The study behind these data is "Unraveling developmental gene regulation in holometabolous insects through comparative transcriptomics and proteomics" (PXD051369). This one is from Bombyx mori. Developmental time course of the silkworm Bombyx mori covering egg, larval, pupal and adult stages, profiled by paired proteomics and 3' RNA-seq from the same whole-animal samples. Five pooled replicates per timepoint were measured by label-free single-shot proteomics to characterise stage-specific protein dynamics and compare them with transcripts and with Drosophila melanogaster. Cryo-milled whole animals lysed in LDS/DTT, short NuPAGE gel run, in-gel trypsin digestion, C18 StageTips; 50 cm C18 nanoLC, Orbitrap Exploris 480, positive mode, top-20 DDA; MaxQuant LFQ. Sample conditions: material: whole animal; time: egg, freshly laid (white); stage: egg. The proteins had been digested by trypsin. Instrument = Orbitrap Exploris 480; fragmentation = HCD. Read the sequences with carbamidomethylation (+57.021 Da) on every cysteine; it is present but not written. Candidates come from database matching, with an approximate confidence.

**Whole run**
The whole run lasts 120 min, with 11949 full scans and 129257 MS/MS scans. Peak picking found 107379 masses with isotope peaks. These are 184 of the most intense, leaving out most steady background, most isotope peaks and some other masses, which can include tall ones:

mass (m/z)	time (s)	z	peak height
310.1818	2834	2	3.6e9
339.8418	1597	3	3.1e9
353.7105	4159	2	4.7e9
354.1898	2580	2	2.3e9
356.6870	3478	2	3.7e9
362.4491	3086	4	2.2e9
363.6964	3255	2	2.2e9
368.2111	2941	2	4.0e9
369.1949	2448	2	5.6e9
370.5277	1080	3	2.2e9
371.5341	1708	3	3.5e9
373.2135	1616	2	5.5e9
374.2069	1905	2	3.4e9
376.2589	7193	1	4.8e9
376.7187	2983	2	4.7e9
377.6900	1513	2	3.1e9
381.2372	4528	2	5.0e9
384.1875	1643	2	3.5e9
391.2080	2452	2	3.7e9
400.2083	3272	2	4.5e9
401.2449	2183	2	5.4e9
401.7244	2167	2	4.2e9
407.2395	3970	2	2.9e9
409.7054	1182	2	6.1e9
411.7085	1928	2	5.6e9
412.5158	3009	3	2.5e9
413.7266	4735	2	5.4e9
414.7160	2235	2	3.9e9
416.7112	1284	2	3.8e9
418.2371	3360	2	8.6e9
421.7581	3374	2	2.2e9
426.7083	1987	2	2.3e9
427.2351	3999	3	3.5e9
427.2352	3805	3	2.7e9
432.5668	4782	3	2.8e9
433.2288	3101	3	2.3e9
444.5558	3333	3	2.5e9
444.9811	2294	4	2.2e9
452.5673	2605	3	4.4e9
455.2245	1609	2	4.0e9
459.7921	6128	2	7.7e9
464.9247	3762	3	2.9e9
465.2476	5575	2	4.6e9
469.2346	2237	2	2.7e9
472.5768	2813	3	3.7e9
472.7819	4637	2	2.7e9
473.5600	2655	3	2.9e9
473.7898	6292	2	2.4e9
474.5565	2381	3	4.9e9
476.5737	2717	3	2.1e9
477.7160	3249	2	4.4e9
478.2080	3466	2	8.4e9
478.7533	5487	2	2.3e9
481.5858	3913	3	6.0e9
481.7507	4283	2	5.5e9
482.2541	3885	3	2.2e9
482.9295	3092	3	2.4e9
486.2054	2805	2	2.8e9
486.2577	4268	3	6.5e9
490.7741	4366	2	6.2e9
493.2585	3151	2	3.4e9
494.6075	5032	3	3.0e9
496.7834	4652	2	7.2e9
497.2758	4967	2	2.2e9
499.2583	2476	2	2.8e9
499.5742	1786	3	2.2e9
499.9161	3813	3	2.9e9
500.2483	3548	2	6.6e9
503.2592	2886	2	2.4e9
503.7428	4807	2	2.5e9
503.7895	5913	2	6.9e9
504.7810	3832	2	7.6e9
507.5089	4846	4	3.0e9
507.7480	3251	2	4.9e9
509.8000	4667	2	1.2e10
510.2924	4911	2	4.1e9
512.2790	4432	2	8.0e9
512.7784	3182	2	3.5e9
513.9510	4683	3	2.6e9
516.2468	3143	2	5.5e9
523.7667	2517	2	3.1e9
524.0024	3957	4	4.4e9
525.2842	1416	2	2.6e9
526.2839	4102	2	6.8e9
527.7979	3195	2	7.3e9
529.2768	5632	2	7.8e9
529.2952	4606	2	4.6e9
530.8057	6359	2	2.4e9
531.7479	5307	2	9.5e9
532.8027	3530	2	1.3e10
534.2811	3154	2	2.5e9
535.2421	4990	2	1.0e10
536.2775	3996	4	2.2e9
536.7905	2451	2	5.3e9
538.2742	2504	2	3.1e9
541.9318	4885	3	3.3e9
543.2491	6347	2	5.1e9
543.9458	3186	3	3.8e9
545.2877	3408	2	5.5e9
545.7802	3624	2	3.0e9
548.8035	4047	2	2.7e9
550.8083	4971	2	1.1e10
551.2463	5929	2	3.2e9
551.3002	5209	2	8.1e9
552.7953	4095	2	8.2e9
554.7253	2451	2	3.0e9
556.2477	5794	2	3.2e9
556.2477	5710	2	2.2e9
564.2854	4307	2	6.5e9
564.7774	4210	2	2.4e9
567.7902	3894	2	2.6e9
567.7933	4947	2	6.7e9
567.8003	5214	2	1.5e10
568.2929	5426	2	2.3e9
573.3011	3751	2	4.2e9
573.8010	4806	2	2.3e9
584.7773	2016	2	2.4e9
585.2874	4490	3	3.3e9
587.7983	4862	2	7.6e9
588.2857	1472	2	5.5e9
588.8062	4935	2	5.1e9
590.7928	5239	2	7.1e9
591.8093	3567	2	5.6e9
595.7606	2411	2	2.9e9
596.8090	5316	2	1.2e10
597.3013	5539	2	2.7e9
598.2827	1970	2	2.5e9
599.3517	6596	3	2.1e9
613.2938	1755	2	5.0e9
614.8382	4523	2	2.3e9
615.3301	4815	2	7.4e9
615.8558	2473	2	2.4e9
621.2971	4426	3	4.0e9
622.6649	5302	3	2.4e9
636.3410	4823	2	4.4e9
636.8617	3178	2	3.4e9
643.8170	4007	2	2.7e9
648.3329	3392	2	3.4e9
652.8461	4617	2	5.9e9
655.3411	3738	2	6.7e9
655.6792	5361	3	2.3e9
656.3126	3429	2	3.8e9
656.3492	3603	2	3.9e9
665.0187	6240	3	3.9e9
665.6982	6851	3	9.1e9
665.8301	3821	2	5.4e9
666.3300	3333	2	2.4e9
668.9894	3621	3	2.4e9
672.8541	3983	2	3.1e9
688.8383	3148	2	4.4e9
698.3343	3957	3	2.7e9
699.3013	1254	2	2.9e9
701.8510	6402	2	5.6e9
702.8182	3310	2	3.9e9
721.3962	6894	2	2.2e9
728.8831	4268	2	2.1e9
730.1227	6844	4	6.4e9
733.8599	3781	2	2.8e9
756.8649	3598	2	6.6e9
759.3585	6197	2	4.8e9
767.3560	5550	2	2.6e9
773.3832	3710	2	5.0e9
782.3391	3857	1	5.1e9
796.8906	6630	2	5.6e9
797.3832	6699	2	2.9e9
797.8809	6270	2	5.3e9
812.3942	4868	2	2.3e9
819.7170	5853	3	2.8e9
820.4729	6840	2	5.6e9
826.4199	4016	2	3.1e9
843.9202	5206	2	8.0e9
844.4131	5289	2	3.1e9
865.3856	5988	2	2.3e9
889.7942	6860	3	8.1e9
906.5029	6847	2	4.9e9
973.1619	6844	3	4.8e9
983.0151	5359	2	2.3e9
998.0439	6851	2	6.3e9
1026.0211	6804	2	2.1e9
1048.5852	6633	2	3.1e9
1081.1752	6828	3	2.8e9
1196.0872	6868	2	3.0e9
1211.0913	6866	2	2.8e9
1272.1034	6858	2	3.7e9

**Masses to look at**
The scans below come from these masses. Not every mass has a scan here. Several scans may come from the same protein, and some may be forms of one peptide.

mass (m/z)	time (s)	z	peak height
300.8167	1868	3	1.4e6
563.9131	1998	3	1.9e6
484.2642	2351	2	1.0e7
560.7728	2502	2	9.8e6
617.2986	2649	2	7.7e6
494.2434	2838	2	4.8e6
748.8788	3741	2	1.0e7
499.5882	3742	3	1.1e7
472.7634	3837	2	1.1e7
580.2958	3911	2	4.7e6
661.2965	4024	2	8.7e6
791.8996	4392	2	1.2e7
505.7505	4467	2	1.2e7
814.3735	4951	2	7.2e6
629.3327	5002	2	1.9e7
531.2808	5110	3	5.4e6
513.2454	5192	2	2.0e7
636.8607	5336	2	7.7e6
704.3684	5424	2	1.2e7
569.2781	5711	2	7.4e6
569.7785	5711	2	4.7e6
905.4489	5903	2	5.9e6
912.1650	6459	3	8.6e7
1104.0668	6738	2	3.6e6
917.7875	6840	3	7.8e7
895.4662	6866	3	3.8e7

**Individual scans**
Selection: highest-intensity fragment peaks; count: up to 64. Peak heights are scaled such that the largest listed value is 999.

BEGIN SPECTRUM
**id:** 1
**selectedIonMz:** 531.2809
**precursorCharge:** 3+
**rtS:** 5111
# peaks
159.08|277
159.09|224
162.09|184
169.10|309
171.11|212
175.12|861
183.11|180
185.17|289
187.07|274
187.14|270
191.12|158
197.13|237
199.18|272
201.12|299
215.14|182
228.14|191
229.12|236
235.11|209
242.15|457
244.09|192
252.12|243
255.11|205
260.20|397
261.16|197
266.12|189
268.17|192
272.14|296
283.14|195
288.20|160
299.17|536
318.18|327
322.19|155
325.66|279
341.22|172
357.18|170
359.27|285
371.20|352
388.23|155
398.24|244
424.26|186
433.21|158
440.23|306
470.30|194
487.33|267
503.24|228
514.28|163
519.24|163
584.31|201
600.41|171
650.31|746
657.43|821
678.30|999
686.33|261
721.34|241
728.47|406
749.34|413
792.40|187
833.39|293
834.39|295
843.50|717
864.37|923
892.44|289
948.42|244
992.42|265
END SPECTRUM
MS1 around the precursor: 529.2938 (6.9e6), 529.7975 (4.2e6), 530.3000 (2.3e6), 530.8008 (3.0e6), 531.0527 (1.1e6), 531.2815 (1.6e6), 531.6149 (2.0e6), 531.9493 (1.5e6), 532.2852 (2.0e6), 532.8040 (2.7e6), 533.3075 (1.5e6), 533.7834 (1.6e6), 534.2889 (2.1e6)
Annotated peaks: b5 678.30 | b7 864.37 | y6 657.43 | a5 650.31 | y8 843.50 | int. GLQ 299.17 | int. AGL 242.15 | b6 749.34 | y7 728.47 | y2 260.20 | b3 371.20 | b2 272.14 | y3 359.27 | y4 487.33 | b9 992.42 | int. GLQV 398.24 | a6 721.34 | b2-NH3 255.11 | y4-NH3 470.30 | int. DAG 244.09 | b4(2+) 266.12 | int. LQV 341.22 | y5 600.41 | int. DAGL 357.18
Leading candidate: DRVCFADAGLQVIK, 0.99

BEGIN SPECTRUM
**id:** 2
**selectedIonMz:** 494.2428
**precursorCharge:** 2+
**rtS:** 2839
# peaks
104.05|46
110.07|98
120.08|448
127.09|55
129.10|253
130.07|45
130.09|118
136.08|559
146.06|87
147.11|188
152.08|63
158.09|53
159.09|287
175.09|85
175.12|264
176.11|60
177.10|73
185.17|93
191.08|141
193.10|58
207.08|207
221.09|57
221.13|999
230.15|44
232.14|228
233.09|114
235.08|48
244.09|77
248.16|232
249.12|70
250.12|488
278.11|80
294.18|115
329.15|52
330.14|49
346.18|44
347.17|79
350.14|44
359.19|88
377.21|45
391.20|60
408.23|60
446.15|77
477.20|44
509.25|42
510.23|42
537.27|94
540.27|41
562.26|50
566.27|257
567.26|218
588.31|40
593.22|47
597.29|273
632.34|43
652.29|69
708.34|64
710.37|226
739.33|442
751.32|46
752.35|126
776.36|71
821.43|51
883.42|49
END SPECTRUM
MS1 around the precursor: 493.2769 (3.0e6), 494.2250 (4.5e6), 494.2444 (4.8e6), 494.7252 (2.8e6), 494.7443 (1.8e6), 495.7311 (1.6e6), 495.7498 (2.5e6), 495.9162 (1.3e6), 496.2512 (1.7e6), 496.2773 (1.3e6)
Annotated peaks: Imm-Y 136.08 | a2 250.12 | y5 597.29 | y1-H2O 129.10 | y2 248.16 | y6 710.37 | y1 147.11 | y1-NH3 130.09 | y3-H2O 359.19 | b2 278.11 | b3 391.20 | y3 377.21 | int. GYE 350.14 | y2-H2O 230.15 | y4 540.27
Leading candidate: NYLGYETK, 0.99
Likely interfering peptide: M[Oxidation]SWGYNGR, charge 2, m/z 493.71; its peaks: y1 175.12 | y2 232.14 | b2 235.08 | y3 346.18 | y4 509.25 | y5 566.27 | y6 752.35

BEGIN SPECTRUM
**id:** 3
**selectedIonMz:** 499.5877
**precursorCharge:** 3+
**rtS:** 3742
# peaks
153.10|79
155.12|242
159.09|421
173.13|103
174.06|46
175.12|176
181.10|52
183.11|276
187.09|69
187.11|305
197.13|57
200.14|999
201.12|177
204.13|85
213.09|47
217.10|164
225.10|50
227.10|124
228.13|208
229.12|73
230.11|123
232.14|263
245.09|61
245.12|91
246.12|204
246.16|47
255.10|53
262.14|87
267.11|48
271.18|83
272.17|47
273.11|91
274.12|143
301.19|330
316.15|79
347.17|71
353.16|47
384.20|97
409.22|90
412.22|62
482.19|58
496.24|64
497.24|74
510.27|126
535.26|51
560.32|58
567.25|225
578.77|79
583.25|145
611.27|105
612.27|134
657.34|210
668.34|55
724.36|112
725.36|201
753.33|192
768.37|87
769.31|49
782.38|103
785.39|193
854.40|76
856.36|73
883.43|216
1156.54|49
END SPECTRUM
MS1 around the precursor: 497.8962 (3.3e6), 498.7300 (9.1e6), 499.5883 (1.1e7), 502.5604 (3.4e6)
Annotated peaks: a2 200.14 | Imm-W 159.09 | y3 301.19 | y2-NH3 187.11 | y8 883.43 | b2 228.13 | y7 782.38 | y2 204.13 | y10(2+) 578.77 | y4-H2O 412.22 | y6 668.34 | y9(2+) 535.26 | y10 1156.54 | int. NTH 353.16
Leading candidate: NIISWTNTHEPGK, 0.99

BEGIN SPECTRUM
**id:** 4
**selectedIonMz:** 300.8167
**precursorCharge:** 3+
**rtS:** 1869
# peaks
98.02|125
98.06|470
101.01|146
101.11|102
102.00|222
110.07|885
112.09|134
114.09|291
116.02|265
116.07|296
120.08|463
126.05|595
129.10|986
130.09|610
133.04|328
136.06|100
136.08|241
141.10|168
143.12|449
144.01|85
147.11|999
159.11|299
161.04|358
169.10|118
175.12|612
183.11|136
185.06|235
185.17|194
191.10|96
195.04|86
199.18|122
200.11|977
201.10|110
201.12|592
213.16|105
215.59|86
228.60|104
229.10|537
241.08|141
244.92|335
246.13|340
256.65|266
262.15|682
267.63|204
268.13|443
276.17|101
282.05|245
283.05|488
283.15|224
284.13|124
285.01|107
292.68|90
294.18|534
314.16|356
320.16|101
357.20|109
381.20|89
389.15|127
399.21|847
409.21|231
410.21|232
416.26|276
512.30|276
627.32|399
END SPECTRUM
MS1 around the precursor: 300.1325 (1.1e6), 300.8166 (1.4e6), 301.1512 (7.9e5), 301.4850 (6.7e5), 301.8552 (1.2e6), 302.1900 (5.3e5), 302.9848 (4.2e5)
Annotated peaks: y3(2+) 200.11 | Imm-H 110.07 | y3 399.21 | y2 262.15 | y1 175.12 | y5 627.32 | y5(2+) 314.16 | a2 246.13 | a1 133.04 | y4 512.30 | y4(2+) 256.65 | Imm-R-NH3 112.09 | b3 389.15 | y3-H2O(2+) 191.10 | y3-H2O 381.20
Leading candidate: CIDLHSR, 0.99

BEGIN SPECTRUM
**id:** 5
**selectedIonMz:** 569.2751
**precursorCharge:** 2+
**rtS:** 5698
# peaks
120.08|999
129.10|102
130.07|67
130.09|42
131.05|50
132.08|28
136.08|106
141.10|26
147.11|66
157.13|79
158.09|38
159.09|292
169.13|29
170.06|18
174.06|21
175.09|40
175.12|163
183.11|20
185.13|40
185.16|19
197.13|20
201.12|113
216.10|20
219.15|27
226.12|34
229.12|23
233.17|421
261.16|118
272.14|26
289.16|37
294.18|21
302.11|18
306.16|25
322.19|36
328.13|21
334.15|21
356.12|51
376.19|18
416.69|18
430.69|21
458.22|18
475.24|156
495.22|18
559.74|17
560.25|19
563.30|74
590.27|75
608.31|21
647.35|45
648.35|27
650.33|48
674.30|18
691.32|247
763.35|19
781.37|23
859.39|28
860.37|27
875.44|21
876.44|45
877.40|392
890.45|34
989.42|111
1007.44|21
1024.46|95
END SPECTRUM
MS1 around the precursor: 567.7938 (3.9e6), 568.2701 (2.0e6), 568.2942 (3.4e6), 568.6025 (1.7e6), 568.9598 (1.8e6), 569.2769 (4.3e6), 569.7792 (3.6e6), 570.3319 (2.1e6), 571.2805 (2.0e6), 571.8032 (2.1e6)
Annotated peaks: Imm-F 120.08 | a2 233.17 | y6 877.40 | Imm-W 159.09 | y5 691.32 | y1 175.12 | y3 475.24 | b2 261.16 | y7 1024.46 | y4 590.27 | y1-NH3 158.09 | y2 289.16 | y6-H2O 859.39 | y6-NH3 860.37 | y2-NH3 272.14 | int. FW-CO 306.16 | y7-NH3 1007.44 | y6-NH3(2+) 430.69 | int. FW 334.15 | int. DW 302.11 | y3-NH3 458.22
Leading candidate: IFWTDWNR, 0.99

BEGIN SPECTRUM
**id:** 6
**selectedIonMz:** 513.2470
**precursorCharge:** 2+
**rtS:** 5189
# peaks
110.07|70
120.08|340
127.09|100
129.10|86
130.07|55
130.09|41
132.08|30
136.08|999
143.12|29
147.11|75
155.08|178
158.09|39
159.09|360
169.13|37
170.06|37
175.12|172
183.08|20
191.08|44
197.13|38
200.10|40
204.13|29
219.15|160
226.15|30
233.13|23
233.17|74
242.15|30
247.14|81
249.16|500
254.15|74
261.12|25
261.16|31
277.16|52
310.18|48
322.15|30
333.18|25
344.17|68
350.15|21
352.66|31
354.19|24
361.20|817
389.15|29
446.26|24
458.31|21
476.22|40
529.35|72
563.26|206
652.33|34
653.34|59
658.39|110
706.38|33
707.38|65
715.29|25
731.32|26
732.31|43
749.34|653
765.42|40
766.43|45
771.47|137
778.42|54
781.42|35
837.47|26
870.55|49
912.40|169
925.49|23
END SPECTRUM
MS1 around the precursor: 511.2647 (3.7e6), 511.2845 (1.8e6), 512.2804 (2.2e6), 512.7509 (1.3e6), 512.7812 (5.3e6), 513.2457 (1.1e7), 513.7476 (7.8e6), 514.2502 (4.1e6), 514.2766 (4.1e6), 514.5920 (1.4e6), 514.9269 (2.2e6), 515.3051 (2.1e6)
Annotated peaks: Imm-Y 136.08 | y2 361.20 | y5 749.34 | a2 249.16 | Imm-W 159.09 | y4 563.26 | y1 175.12 | y6 912.40 | y2-NH3 344.17 | b2 277.16 | y5-NH3 732.31 | y3 476.22 | y1-NH3 158.09 | int. YW-CO 322.15 | int. WSD 389.15 | y5-H2O 731.32 | int. YW 350.15
Leading candidate: LYWSDWR, 0.99

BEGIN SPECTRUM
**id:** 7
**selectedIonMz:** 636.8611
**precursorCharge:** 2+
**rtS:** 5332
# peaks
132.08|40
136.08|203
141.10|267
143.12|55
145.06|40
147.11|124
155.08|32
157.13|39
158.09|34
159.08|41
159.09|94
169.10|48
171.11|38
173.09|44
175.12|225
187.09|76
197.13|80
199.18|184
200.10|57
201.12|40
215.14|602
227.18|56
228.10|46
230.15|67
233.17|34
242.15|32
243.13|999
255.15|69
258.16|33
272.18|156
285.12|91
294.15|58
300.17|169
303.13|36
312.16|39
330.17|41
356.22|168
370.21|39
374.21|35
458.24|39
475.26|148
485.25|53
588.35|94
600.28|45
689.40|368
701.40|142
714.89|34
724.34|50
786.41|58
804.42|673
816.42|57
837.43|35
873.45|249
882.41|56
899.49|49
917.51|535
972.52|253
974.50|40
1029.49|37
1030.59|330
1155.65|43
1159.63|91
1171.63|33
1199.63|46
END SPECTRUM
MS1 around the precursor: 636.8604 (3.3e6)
Annotated peaks: b2 243.13 | y7 804.42 | a2 215.14 | y8 917.51 | y6 689.40 | y9 1030.59 | y1 175.12 | int. II-CO 199.18 | b3 356.22 | y4 475.26 | y5 588.35 | y10 1159.63 | y7-H2O 786.41 | int. QA 200.10 | int. II 227.18 | int. IDT 330.17 | y4-NH3 458.24 | int. IDT-H2O 312.16 | y3 374.21 | y1-NH3 158.09
Leading candidate: IEIIDTITQAR, 0.99

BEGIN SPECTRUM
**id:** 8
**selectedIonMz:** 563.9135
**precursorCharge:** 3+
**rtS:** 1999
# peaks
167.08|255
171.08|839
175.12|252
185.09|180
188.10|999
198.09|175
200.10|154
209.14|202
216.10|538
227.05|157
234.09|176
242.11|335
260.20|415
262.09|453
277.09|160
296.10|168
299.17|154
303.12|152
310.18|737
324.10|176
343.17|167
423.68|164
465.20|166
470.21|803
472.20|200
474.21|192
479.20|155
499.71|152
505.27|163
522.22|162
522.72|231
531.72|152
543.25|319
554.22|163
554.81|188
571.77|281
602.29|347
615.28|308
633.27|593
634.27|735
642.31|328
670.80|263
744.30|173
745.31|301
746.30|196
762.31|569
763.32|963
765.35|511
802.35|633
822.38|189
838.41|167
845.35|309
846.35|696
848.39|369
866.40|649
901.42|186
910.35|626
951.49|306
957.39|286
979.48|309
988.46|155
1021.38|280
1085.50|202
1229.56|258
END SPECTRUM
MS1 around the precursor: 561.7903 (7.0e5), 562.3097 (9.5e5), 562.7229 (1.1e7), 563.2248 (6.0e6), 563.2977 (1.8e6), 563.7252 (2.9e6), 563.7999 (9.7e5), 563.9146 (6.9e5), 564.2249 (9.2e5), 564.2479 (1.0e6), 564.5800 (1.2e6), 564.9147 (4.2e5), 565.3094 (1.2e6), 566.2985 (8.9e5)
Annotated peaks: y6 802.35 | b2 262.09 | y5 642.31 | y9(2+) 543.25 | y11(2+) 615.28 | y10(2+) 571.77 | y12-NH3(2+) 670.80 | y11 1229.56 | y1 175.12 | y9 1085.50 | y7 901.42 | a2 234.09 | y8 988.46
Leading candidate: TCAQSGPSVCHMQAR, 0.99

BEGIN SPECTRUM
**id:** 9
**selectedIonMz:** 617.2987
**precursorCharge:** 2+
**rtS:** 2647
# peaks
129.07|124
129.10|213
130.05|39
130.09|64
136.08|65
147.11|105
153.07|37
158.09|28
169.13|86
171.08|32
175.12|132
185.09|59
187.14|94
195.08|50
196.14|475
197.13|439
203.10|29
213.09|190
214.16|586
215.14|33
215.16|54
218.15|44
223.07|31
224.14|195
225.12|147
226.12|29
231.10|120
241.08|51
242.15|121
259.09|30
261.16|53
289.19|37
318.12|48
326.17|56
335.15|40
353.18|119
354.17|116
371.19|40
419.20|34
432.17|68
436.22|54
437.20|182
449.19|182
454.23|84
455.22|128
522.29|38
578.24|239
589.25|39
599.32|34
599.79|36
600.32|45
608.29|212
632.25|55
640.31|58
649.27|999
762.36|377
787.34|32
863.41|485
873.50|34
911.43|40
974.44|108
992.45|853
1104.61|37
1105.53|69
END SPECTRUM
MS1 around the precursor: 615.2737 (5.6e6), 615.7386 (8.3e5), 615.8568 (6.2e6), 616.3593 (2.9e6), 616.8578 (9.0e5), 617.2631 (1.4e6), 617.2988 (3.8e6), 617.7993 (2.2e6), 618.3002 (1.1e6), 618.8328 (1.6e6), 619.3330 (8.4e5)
Annotated peaks: y5 649.27 | y8 992.45 | a2 214.16 | y7 863.41 | int. TI-H2O 197.13 | y6 762.36 | y4 578.24 | parent-H2O(2+) 608.29 | b2-H2O 224.14 | int. ET-H2O 213.09 | y3 449.19 | b2-NH3 225.12 | y1 175.12 | b4-NH3 455.22 | b2 242.15 | int. ET 231.10 | b3-H2O 353.18 | b3-NH3 354.17 | y8-H2O 974.44 | int. TI-CO 187.14 | b4-H2O 454.23 | y9 1105.53 | y3-NH3 432.17 | y5-NH3 632.25 | y2-NH3 318.12 | b3 371.19 | y2 335.15 | int. TI 215.14 | int. ET-CO 203.10 | y1-NH3 158.09
Leading candidate: QIETIAENCR, 0.99

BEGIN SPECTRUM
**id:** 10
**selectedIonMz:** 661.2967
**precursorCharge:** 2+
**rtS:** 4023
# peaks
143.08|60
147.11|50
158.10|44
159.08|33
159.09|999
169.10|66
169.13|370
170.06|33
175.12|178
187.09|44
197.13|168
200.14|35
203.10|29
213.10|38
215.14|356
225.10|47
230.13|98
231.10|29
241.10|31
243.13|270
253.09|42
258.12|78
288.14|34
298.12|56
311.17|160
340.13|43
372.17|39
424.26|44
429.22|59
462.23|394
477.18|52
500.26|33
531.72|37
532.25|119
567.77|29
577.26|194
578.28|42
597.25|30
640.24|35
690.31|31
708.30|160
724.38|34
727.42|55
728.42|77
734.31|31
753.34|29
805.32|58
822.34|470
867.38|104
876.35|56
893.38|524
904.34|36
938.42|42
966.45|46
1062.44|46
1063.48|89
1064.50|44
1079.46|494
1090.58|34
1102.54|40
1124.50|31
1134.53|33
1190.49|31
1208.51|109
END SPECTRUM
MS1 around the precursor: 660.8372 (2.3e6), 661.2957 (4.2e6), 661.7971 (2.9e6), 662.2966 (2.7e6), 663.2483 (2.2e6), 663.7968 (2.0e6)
Annotated peaks: Imm-W 159.09 | y8 893.38 | y9 1079.46 | y7 822.34 | y4 462.23 | a2 215.14 | b2 243.13 | y5 577.26 | y1 175.12 | y6 708.30 | y10 1208.51 | int. WA-CO 230.13 | int. WA 258.12 | b3 429.22 | y7-NH3 805.32 | y8-NH3 876.35 | y9-NH3 1062.44 | y1-NH3 158.10 | int. WAN 372.17 | y9-NH3(2+) 531.72 | int. GT 159.08 | y10-H2O 1190.49 | int. TE 231.10 | int. TE-CO 203.10
Leading candidate: IEWANMDGTER, 0.99

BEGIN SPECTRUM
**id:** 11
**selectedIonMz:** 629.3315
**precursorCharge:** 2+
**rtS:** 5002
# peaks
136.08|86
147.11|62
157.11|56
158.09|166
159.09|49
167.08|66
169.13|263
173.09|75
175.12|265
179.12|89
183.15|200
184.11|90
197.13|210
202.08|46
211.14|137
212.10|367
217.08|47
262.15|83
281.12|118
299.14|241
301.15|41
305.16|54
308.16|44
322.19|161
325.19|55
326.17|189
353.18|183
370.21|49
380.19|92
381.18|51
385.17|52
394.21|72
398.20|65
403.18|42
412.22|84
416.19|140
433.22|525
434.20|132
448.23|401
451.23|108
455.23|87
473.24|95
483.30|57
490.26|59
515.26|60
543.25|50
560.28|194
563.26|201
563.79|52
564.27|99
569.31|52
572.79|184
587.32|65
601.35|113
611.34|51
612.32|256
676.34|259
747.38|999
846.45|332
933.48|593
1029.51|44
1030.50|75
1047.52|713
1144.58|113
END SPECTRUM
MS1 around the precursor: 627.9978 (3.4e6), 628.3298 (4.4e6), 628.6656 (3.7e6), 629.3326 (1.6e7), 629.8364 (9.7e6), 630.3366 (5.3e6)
Annotated peaks: y6 747.38 | y9 1047.52 | y8 933.48 | y3 448.23 | int. PN 212.10 | y7 846.45 | y1 175.12 | y5 676.34 | int. PNS 299.14 | y4 563.26 | a2 183.15 | y10(2+) 572.79 | y1-NH3 158.09 | b2 211.14 | int. PNS-H2O 281.12 | y10 1144.58 | y10-NH3(2+) 564.27 | int. PN-CO 184.11 | b4 412.22 | y2 262.15 | y9-NH3 1030.50 | b4-H2O 394.21 | int. PNSV 398.20 | y9-H2O(2+) 515.26 | y1-H2O 157.11 | b3 325.19 | y10-H2O(2+) 563.79 | Imm-W 159.09 | int. NS 202.08 | b3-NH3 308.16 | y9-H2O 1029.51 | int. NSV 301.15
Leading candidate: LPNSVAIDWSR, 0.99

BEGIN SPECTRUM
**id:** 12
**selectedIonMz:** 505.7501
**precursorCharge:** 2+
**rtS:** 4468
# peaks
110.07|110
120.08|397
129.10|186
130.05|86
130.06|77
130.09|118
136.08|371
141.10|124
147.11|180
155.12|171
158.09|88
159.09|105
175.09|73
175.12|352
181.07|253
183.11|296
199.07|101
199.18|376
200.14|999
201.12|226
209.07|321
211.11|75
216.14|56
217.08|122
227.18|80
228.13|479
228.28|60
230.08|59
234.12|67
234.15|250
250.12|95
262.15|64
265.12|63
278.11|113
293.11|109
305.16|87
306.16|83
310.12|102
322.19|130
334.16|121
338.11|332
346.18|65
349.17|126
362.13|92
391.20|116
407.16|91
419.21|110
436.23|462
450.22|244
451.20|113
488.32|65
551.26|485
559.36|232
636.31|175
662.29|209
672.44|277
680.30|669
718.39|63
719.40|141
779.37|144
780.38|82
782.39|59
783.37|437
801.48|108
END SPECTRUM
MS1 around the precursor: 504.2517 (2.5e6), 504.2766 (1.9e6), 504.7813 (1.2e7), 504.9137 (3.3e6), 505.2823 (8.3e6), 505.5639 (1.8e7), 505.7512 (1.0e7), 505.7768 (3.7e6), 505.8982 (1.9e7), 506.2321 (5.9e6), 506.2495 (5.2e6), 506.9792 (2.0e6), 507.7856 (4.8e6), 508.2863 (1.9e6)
Annotated peaks: a2 200.14 | b2 228.13 | y6 783.37 | Imm-F 120.08 | y2 234.15 | y4 450.22 | y1-H2O 129.10 | y1 147.11 | y5 636.31 | y3 349.17 | y1-NH3 130.09 | Imm-W 159.09 | b2-NH3 211.11 | y2-H2O 216.14
Leading candidate: NIFWTDSK, 0.99
Likely interfering peptide: LNYESEVEDNFR, charge 3, m/z 505.56; its peaks: y1 175.12 | y2 322.19 | b3 391.20 | y3 436.23 | y4 551.26 | y5 680.30 | y6 779.37

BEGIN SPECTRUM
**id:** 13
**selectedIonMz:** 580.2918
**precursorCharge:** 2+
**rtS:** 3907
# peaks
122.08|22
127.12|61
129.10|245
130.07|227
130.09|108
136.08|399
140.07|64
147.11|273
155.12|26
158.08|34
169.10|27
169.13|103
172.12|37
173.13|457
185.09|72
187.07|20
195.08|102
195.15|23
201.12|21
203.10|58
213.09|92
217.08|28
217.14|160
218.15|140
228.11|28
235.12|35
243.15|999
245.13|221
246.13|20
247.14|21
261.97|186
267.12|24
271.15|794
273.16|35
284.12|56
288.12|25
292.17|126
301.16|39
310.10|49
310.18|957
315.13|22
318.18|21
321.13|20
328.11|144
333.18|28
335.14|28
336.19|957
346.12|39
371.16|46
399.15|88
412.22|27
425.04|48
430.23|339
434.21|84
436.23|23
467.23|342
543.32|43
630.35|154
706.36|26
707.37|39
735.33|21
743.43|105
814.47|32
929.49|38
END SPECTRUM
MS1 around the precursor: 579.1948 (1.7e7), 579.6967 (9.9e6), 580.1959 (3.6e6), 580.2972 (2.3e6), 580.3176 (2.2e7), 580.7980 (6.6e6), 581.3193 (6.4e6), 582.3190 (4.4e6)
Annotated peaks: y4 430.23 | y1 147.11 | y1-H2O 129.10 | y6 630.35 | b3-H2O 328.11 | y2 218.15 | y1-NH3 130.09 | y7 743.43 | b2-H2O 213.09 | b4-H2O 399.15 | a2 203.10 | y5 543.32 | b3 346.12 | y9 929.49 | y8 814.47 | y3 333.18 | y4-H2O 412.22 | y2-NH3 201.12
Leading candidate: ETDALSLPDAK, 0.90

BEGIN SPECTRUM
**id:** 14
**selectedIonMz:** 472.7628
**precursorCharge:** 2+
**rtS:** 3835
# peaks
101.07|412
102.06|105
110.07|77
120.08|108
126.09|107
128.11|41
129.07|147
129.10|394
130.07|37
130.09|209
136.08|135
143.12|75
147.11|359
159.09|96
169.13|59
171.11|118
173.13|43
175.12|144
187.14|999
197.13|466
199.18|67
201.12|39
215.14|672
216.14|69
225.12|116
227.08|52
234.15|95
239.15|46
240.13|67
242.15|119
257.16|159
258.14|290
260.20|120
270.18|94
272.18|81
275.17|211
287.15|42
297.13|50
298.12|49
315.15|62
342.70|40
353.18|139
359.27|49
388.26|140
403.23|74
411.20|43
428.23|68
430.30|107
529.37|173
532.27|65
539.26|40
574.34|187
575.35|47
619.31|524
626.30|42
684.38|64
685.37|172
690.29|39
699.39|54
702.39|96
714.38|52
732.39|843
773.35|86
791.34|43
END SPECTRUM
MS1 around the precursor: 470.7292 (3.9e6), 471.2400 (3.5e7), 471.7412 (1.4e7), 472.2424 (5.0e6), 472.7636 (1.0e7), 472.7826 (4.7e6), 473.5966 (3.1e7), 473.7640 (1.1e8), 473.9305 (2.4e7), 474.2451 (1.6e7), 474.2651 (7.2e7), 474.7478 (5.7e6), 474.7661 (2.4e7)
Annotated peaks: a2 215.14 | Imm-Q 101.07 | y1-H2O 129.10 | y1 147.11 | y2-NH3 258.14 | y2 275.17 | y1-NH3 130.09 | y4 574.34 | y5-NH3 685.37 | y2-H2O 257.16 | y3 388.26 | b3-H2O 353.18 | b2-H2O 225.12 | a1 102.06 | y5 702.39 | Imm-W 159.09 | int. IQW 428.23 | b4-H2O 539.26
Leading candidate: EIQWIQK, 0.99
Likely interfering peptide: SKTEEDTVVAVLK, charge 3, m/z 473.60; its peaks: b2 216.14 | y2 260.20 | y3 359.27 | y4 430.30 | y5 529.37 | b6 690.29 | b7 791.34

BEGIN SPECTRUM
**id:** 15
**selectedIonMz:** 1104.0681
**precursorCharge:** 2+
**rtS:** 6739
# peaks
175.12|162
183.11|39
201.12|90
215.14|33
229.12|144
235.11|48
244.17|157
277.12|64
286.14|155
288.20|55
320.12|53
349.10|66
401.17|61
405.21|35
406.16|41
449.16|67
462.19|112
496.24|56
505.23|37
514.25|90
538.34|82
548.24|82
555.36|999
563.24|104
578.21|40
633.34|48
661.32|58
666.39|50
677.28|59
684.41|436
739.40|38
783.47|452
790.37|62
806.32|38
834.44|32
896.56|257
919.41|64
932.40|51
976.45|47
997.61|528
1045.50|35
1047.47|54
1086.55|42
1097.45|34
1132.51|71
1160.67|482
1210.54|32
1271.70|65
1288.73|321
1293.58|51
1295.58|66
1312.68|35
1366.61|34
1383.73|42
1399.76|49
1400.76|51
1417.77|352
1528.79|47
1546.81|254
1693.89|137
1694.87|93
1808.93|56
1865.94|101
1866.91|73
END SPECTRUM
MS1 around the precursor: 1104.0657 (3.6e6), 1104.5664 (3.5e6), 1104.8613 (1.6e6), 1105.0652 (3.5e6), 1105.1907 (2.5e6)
Annotated peaks: y5 555.36 | y9 997.61 | y10 1160.67 | y7 783.47 | y6 684.41 | y12 1417.77 | y11 1288.73 | y8 896.56 | y13 1546.81 | y1 175.12 | int. DIG 286.14 | b2 229.12 | y14 1693.89 | y16 1865.94 | b5 514.25 | a2 201.12 | y5-NH3 538.34 | y11-NH3 1271.70 | b8 919.41 | int. FE 277.12 | b7 790.37 | int. DIGD 401.17 | b6 661.32 | b5-H2O 496.24 | y15 1808.93 | y2 288.20 | b9 1047.47 | int. GDF 320.12 | b11-H2O 1293.58 | y12-NH3 1400.76 | y6-H2O 666.39 | y12-H2O 1399.76 | y13-H2O 1528.79 | int. FEE 406.16 | int. TI 215.14 | b10 1210.54
Leading candidate: LDIGDFEEQYTIVEPGLIR, 0.99

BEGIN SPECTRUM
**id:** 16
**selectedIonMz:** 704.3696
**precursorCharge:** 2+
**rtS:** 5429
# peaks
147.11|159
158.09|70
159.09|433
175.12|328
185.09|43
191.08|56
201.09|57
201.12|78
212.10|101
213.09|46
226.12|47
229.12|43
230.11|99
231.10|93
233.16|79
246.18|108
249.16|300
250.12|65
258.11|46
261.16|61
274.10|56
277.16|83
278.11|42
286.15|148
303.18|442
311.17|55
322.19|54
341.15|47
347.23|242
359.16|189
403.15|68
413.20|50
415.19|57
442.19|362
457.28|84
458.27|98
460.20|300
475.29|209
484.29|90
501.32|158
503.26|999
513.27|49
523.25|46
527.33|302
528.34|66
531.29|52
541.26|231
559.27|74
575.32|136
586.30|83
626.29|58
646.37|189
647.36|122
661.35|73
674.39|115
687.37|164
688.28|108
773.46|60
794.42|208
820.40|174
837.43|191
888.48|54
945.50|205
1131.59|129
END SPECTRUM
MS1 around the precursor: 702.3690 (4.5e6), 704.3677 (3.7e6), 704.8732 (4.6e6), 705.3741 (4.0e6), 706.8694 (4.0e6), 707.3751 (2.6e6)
Annotated peaks: Imm-W 159.09 | a2 249.16 | y9 945.50 | y1 147.11 | y5 575.32 | y10 1131.59 | y6 674.39 | b2 277.16 | y7 773.46 | y8 888.48
Leading candidate: IYWGDVVSNNIK, 0.99

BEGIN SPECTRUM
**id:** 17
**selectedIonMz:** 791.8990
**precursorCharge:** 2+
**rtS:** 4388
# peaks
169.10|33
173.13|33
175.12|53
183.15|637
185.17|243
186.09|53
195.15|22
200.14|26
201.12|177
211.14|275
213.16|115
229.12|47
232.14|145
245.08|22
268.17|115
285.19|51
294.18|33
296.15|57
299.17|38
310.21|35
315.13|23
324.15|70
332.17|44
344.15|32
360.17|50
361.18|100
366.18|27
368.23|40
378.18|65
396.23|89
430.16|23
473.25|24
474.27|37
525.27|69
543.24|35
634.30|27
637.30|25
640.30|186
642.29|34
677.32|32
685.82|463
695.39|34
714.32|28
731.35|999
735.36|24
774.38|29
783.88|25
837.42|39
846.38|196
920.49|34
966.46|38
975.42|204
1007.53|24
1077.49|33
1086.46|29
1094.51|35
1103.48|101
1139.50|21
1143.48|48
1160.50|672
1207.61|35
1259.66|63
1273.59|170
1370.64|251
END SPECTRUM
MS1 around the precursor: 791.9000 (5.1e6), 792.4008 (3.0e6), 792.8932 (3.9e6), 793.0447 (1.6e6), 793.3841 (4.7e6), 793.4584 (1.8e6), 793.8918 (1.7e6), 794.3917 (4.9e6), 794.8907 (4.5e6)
Annotated peaks: y6 731.35 | y10 1160.50 | int. PL-CO 183.15 | y12(2+) 685.82 | int. PL 211.14 | y12 1370.64 | a2 185.17 | y8 975.42 | y7 846.38 | int. PLGQED 640.30 | y11 1273.59 | y2 232.14 | b2 213.16 | int. PLG 268.17 | y9 1103.48 | y3 361.18 | int. PLGQ 396.23 | int. PLGQE 525.27 | y1 175.12 | int. GQ 186.09 | y10-NH3 1143.48 | int. LGQ 299.17 | y4 474.27 | b3 310.21 | y9-H2O(2+) 543.24 | y12-NH3(2+) 677.32 | y9-NH3 1086.46 | y6-NH3 714.32 | y5 634.30 | y11(2+) 637.30 | y13(2+) 735.36 | int. GQE 315.13 | int. GQED 430.16 | b2-H2O 195.15 | int. ED 245.08
Leading candidate: IVPLGQEDPCIEGR, 0.99

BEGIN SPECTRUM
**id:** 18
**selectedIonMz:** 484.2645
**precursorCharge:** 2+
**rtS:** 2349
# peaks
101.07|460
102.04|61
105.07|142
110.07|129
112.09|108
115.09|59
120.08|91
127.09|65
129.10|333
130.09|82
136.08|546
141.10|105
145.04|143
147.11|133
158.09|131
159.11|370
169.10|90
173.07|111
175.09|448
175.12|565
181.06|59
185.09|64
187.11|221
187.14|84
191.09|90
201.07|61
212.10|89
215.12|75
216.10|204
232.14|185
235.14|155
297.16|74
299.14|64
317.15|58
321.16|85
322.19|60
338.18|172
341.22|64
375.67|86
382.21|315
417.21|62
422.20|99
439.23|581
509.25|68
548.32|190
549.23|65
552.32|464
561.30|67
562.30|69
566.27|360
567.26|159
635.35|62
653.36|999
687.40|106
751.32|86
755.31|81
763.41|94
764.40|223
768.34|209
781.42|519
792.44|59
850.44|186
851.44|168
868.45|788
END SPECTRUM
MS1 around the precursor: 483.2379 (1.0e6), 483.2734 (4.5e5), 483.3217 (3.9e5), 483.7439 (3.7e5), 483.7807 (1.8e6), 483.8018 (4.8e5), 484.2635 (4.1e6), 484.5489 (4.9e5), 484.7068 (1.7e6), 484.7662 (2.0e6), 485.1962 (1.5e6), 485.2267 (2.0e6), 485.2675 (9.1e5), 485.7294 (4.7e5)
Annotated peaks: y5 653.36 | y7 868.45 | y3 439.23 | y1 175.12 | Imm-Y 136.08 | y6 781.42 | y4 552.32 | Imm-Q 101.07 | a2 159.11 | y6-H2O(2+) 382.21 | y6-NH3 764.40 | b2 187.11 | int. SQ 216.10 | y7-H2O 850.44 | y2 338.18 | y1-NH3 158.09 | Imm-R-NH3 112.09 | y3-NH3 422.20 | y6-H2O 763.41 | b2-H2O 169.10 | y2-NH3 321.16 | b3-H2O 297.16 | int. SQT-H2O 299.14 | y5-H2O 635.35 | int. SQT 317.15
Leading candidate: VSQTITYR, 0.99

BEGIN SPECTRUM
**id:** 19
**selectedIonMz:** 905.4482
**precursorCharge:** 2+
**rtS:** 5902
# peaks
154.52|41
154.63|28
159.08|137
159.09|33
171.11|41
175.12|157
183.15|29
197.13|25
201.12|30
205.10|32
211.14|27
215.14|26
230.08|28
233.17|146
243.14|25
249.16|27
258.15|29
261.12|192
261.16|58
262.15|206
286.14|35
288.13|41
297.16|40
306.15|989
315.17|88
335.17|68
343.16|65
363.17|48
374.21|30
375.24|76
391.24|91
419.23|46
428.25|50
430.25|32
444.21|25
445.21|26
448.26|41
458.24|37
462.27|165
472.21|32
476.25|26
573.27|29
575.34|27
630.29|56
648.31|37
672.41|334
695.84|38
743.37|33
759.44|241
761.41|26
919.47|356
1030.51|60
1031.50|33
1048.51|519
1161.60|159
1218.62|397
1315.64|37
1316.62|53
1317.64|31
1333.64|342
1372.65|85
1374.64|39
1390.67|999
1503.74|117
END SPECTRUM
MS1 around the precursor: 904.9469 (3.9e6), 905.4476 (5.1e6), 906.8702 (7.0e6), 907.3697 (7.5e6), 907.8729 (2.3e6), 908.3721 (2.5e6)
Annotated peaks: y13 1390.67 | b3 306.15 | y9 1048.51 | y11 1218.62 | y8 919.47 | y12 1333.64 | y6 672.41 | y7 759.44 | y2 262.15 | y4 462.27 | y10 1161.60 | y1 175.12 | int. FI-CO 233.17 | b2 159.08 | y14 1503.74 | a4 391.24 | y13-H2O 1372.65 | y3 375.24 | int. IGN[Deamidated]G 343.16 | int. FI 261.16 | b7-H2O 630.29 | y12-NH3 1316.62 | b4 419.23 | int. IG 171.11 | a5 448.26 | b3-H2O 288.13 | y13(2+) 695.84 | y12-H2O 1315.64 | b5-H2O 458.24 | int. IGN[Deamidated] 286.14 | b8-H2O 743.37 | int. GF 205.10 | int. LS 201.12 | b6-H2O 573.27 | int. PL-CO 183.15 | int. GN[Deamidated]G 230.08 | int. PL 211.14 | int. IE-CO 215.14 | b5 476.25 | int. IE 243.14
Leading candidate: TGFIGN[Deamidated]GIECSPLSISR picked at isotope +1, 0.90

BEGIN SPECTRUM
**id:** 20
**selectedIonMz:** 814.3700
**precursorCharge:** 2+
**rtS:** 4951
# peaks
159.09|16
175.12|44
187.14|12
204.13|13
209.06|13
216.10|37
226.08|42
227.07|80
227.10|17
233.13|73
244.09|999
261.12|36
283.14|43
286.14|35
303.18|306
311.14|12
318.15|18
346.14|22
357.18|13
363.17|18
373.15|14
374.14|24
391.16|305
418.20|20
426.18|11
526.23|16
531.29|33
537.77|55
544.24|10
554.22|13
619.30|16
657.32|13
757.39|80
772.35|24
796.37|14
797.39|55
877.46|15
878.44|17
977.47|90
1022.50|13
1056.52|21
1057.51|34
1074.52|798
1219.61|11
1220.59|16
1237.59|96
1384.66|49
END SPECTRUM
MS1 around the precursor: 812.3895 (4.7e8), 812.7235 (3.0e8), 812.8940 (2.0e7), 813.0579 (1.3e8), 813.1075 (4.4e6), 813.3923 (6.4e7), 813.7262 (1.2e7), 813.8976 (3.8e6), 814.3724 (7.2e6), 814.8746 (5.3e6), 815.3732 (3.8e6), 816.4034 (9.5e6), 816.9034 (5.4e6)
Annotated peaks: b2 244.09 | y9 1074.52 | y2 303.18 | b3 391.16 | y10 1237.59 | y8 977.47 | y6 757.39 | b2-NH3 227.07 | int. YP-CO 233.13 | y9(2+) 537.77 | y11 1384.66 | y1 175.12 | int. FY-CO 283.14 | b2-H2O 226.08 | a2 216.10 | int. YP 261.12 | y9-NH3 1057.51 | y4 531.29 | b3-NH3 374.14 | y9-H2O 1056.52 | y3 418.20 | a3 363.17 | int. PYG 318.15 | int. PE 227.10 | y10(2+) 619.30 | a4 526.23 | b3-H2O 373.15 | int. LDQ 357.18 | int. PYGPEL 657.32 | b4 554.22 | int. FY 311.14 | int. PYGPE 544.24
Leading candidate: DQFYPYGPELDQR, 0.99

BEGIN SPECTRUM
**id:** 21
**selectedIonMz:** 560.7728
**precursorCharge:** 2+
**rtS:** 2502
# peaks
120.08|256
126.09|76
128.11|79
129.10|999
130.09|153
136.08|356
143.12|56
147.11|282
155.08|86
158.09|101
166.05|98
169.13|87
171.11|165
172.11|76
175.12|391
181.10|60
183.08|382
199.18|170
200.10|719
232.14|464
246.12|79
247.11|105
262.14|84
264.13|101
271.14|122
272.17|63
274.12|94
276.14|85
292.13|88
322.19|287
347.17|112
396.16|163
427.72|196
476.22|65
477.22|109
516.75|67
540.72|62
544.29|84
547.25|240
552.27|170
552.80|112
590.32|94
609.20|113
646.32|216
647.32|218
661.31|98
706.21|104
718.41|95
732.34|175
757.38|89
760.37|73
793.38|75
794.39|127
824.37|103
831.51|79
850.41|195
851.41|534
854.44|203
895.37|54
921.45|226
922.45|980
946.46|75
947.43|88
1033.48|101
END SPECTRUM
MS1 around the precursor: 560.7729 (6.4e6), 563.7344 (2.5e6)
Annotated peaks: b2 200.10 | y2 232.14 | y1 175.12 | b2-NH3 183.08 | Imm-F 120.08 | y5 547.25 | y9 921.45 | y6 646.32 | y8 850.41 | b3 271.14 | y3 347.17 | y1-NH3 158.09 | int. AGF 276.14 | a2 172.11 | y7 793.38 | y4 476.22
Leading candidate: AQAGFVAEDGR, 0.99

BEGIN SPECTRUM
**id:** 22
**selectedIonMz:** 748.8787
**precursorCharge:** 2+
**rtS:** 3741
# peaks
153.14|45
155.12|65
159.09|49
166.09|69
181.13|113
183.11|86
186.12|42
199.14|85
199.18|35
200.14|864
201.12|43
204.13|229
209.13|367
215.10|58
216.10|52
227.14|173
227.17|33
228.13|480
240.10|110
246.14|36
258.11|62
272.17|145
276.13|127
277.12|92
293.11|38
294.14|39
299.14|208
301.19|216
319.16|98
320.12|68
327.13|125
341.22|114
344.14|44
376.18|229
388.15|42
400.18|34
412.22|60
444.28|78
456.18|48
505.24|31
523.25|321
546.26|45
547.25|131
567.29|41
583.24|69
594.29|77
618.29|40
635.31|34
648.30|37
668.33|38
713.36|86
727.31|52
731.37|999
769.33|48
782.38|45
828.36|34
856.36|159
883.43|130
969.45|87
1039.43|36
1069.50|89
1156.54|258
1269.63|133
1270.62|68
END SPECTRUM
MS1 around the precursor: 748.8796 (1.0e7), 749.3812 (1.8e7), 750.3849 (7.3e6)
The same neutral mass as scan 3, at another charge and at about the same time. Recurring here: scan 3's b2, y2, y3, y6, y7, y8 and y10.
Annotated peaks: a2 200.14 | b2 228.13 | y10 1156.54 | y2 204.13 | y3 301.19 | y11 1269.63 | y8 883.43 | b3 341.22 | y9 1069.50 | y4-H2O 412.22 | Imm-W 159.09 | y7 782.38 | y2-H2O 186.12 | y5 567.29 | y6 668.33 | y11(2+) 635.31
Leading candidate: NIISWTNTHEPGK, 0.99

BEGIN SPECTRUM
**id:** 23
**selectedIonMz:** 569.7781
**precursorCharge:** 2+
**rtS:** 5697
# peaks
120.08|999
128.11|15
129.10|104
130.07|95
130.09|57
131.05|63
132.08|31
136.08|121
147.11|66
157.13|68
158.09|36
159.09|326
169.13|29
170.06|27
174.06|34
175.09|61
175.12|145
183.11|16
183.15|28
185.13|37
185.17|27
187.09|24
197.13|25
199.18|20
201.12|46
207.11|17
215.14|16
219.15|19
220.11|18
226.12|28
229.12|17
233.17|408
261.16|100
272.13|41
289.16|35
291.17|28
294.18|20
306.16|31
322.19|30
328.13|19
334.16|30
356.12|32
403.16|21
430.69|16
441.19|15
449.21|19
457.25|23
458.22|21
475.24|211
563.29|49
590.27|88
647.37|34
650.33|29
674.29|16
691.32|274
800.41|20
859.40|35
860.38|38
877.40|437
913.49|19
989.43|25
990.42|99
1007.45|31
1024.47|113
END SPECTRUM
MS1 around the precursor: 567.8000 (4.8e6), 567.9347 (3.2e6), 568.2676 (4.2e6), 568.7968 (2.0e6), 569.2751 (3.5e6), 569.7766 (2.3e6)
Annotated peaks: Imm-F 120.08 | y6 877.40 | a2 233.17 | Imm-W 159.09 | y5 691.32 | y3 475.24 | y1 175.12 | y7 1024.47 | b2 261.16 | y4 590.27 | y2-NH3 272.13 | y6-NH3 860.38 | y1-NH3 158.09 | y2 289.16 | y7-NH3 1007.45 | int. FW-CO 306.16 | int. FW 334.16 | int. WTD 403.16 | y3-NH3 458.22 | y5-NH3 674.29 | y6-NH3(2+) 430.69
Leading candidate: IFWTDWNR picked at isotope +1, 0.99

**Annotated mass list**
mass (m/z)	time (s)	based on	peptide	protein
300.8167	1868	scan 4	CIDLHSR	Nidogen (A0A8R2G7Q2)
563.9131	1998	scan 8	TCAQSGPSVCHMQAR	Nidogen (A0A8R2G7Q2)
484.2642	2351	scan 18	VSQTITYR	Nidogen (A0A8R2G7Q2)
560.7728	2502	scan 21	AQAGFVAEDGR	Nidogen (A0A8R2G7Q2)
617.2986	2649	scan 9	QIETIAENCR	Nidogen (A0A8R2G7Q2)
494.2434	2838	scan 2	NYLGYETK	Nidogen (A0A8R2G7Q2)
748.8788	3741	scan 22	NIISWTNTHEPGK	Nidogen (A0A8R2G7Q2)
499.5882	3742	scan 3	NIISWTNTHEPGK	Nidogen (A0A8R2G7Q2)
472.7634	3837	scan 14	EIQWIQK	Nidogen (A0A8R2G7Q2)
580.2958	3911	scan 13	ETDALSLPDAK	Nidogen (A0A8R2G7Q2)
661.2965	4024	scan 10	IEWANMDGTER	Nidogen (A0A8R2G7Q2)
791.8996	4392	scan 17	IVPLGQEDPCIEGR	Nidogen (A0A8R2G7Q2)
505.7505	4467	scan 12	NIFWTDSK	Nidogen (A0A8R2G7Q2)
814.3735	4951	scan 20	DQFYPYGPELDQR	Nidogen (A0A8R2G7Q2)
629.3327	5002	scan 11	LPNSVAIDWSR	Nidogen (A0A8R2G7Q2)
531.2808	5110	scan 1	DRVCFADAGLQVIK	Nidogen (A0A8R2G7Q2)
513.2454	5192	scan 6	LYWSDWR	Nidogen (A0A8R2G7Q2)
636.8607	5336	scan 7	IEIIDTITQAR	Nidogen (A0A8R2G7Q2)
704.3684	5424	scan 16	IYWGDVVSNNIK	Nidogen (A0A8R2G7Q2)
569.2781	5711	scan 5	IFWTDWNR	Nidogen (A0A8R2G7Q2)
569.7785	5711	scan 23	IFWTDWNR picked at isotope +1	Nidogen (A0A8R2G7Q2)
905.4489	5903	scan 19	TGFIGN[Deamidated]GIECSPLSISR picked at isotope +1	Nidogen (A0A8R2G7Q2)
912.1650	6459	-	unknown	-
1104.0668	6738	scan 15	LDIGDFEEQYTIVEPGLIR	Nidogen (A0A8R2G7Q2)
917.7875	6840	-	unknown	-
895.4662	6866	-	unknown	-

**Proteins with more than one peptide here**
- Scans 1, 2, 3, 4, 5, 6, 7, 8, 9, 10, 11, 12, 13, 14, 15, 16, 17, 18, 19, 20, 21, 22 and 23: 21 peptides of Nidogen (100286769, A0A8R2G7Q2). These scans cover residues 20-32, 179-207, 221-233, 266-280, 437-455, 475-482, 504-511, 523-536, 603-619, 1045-1056, 1087-1094, 1132-1139, 1144-1154, 1165-1206, 1218-1224 and 1228-1238 of its 1299 residues.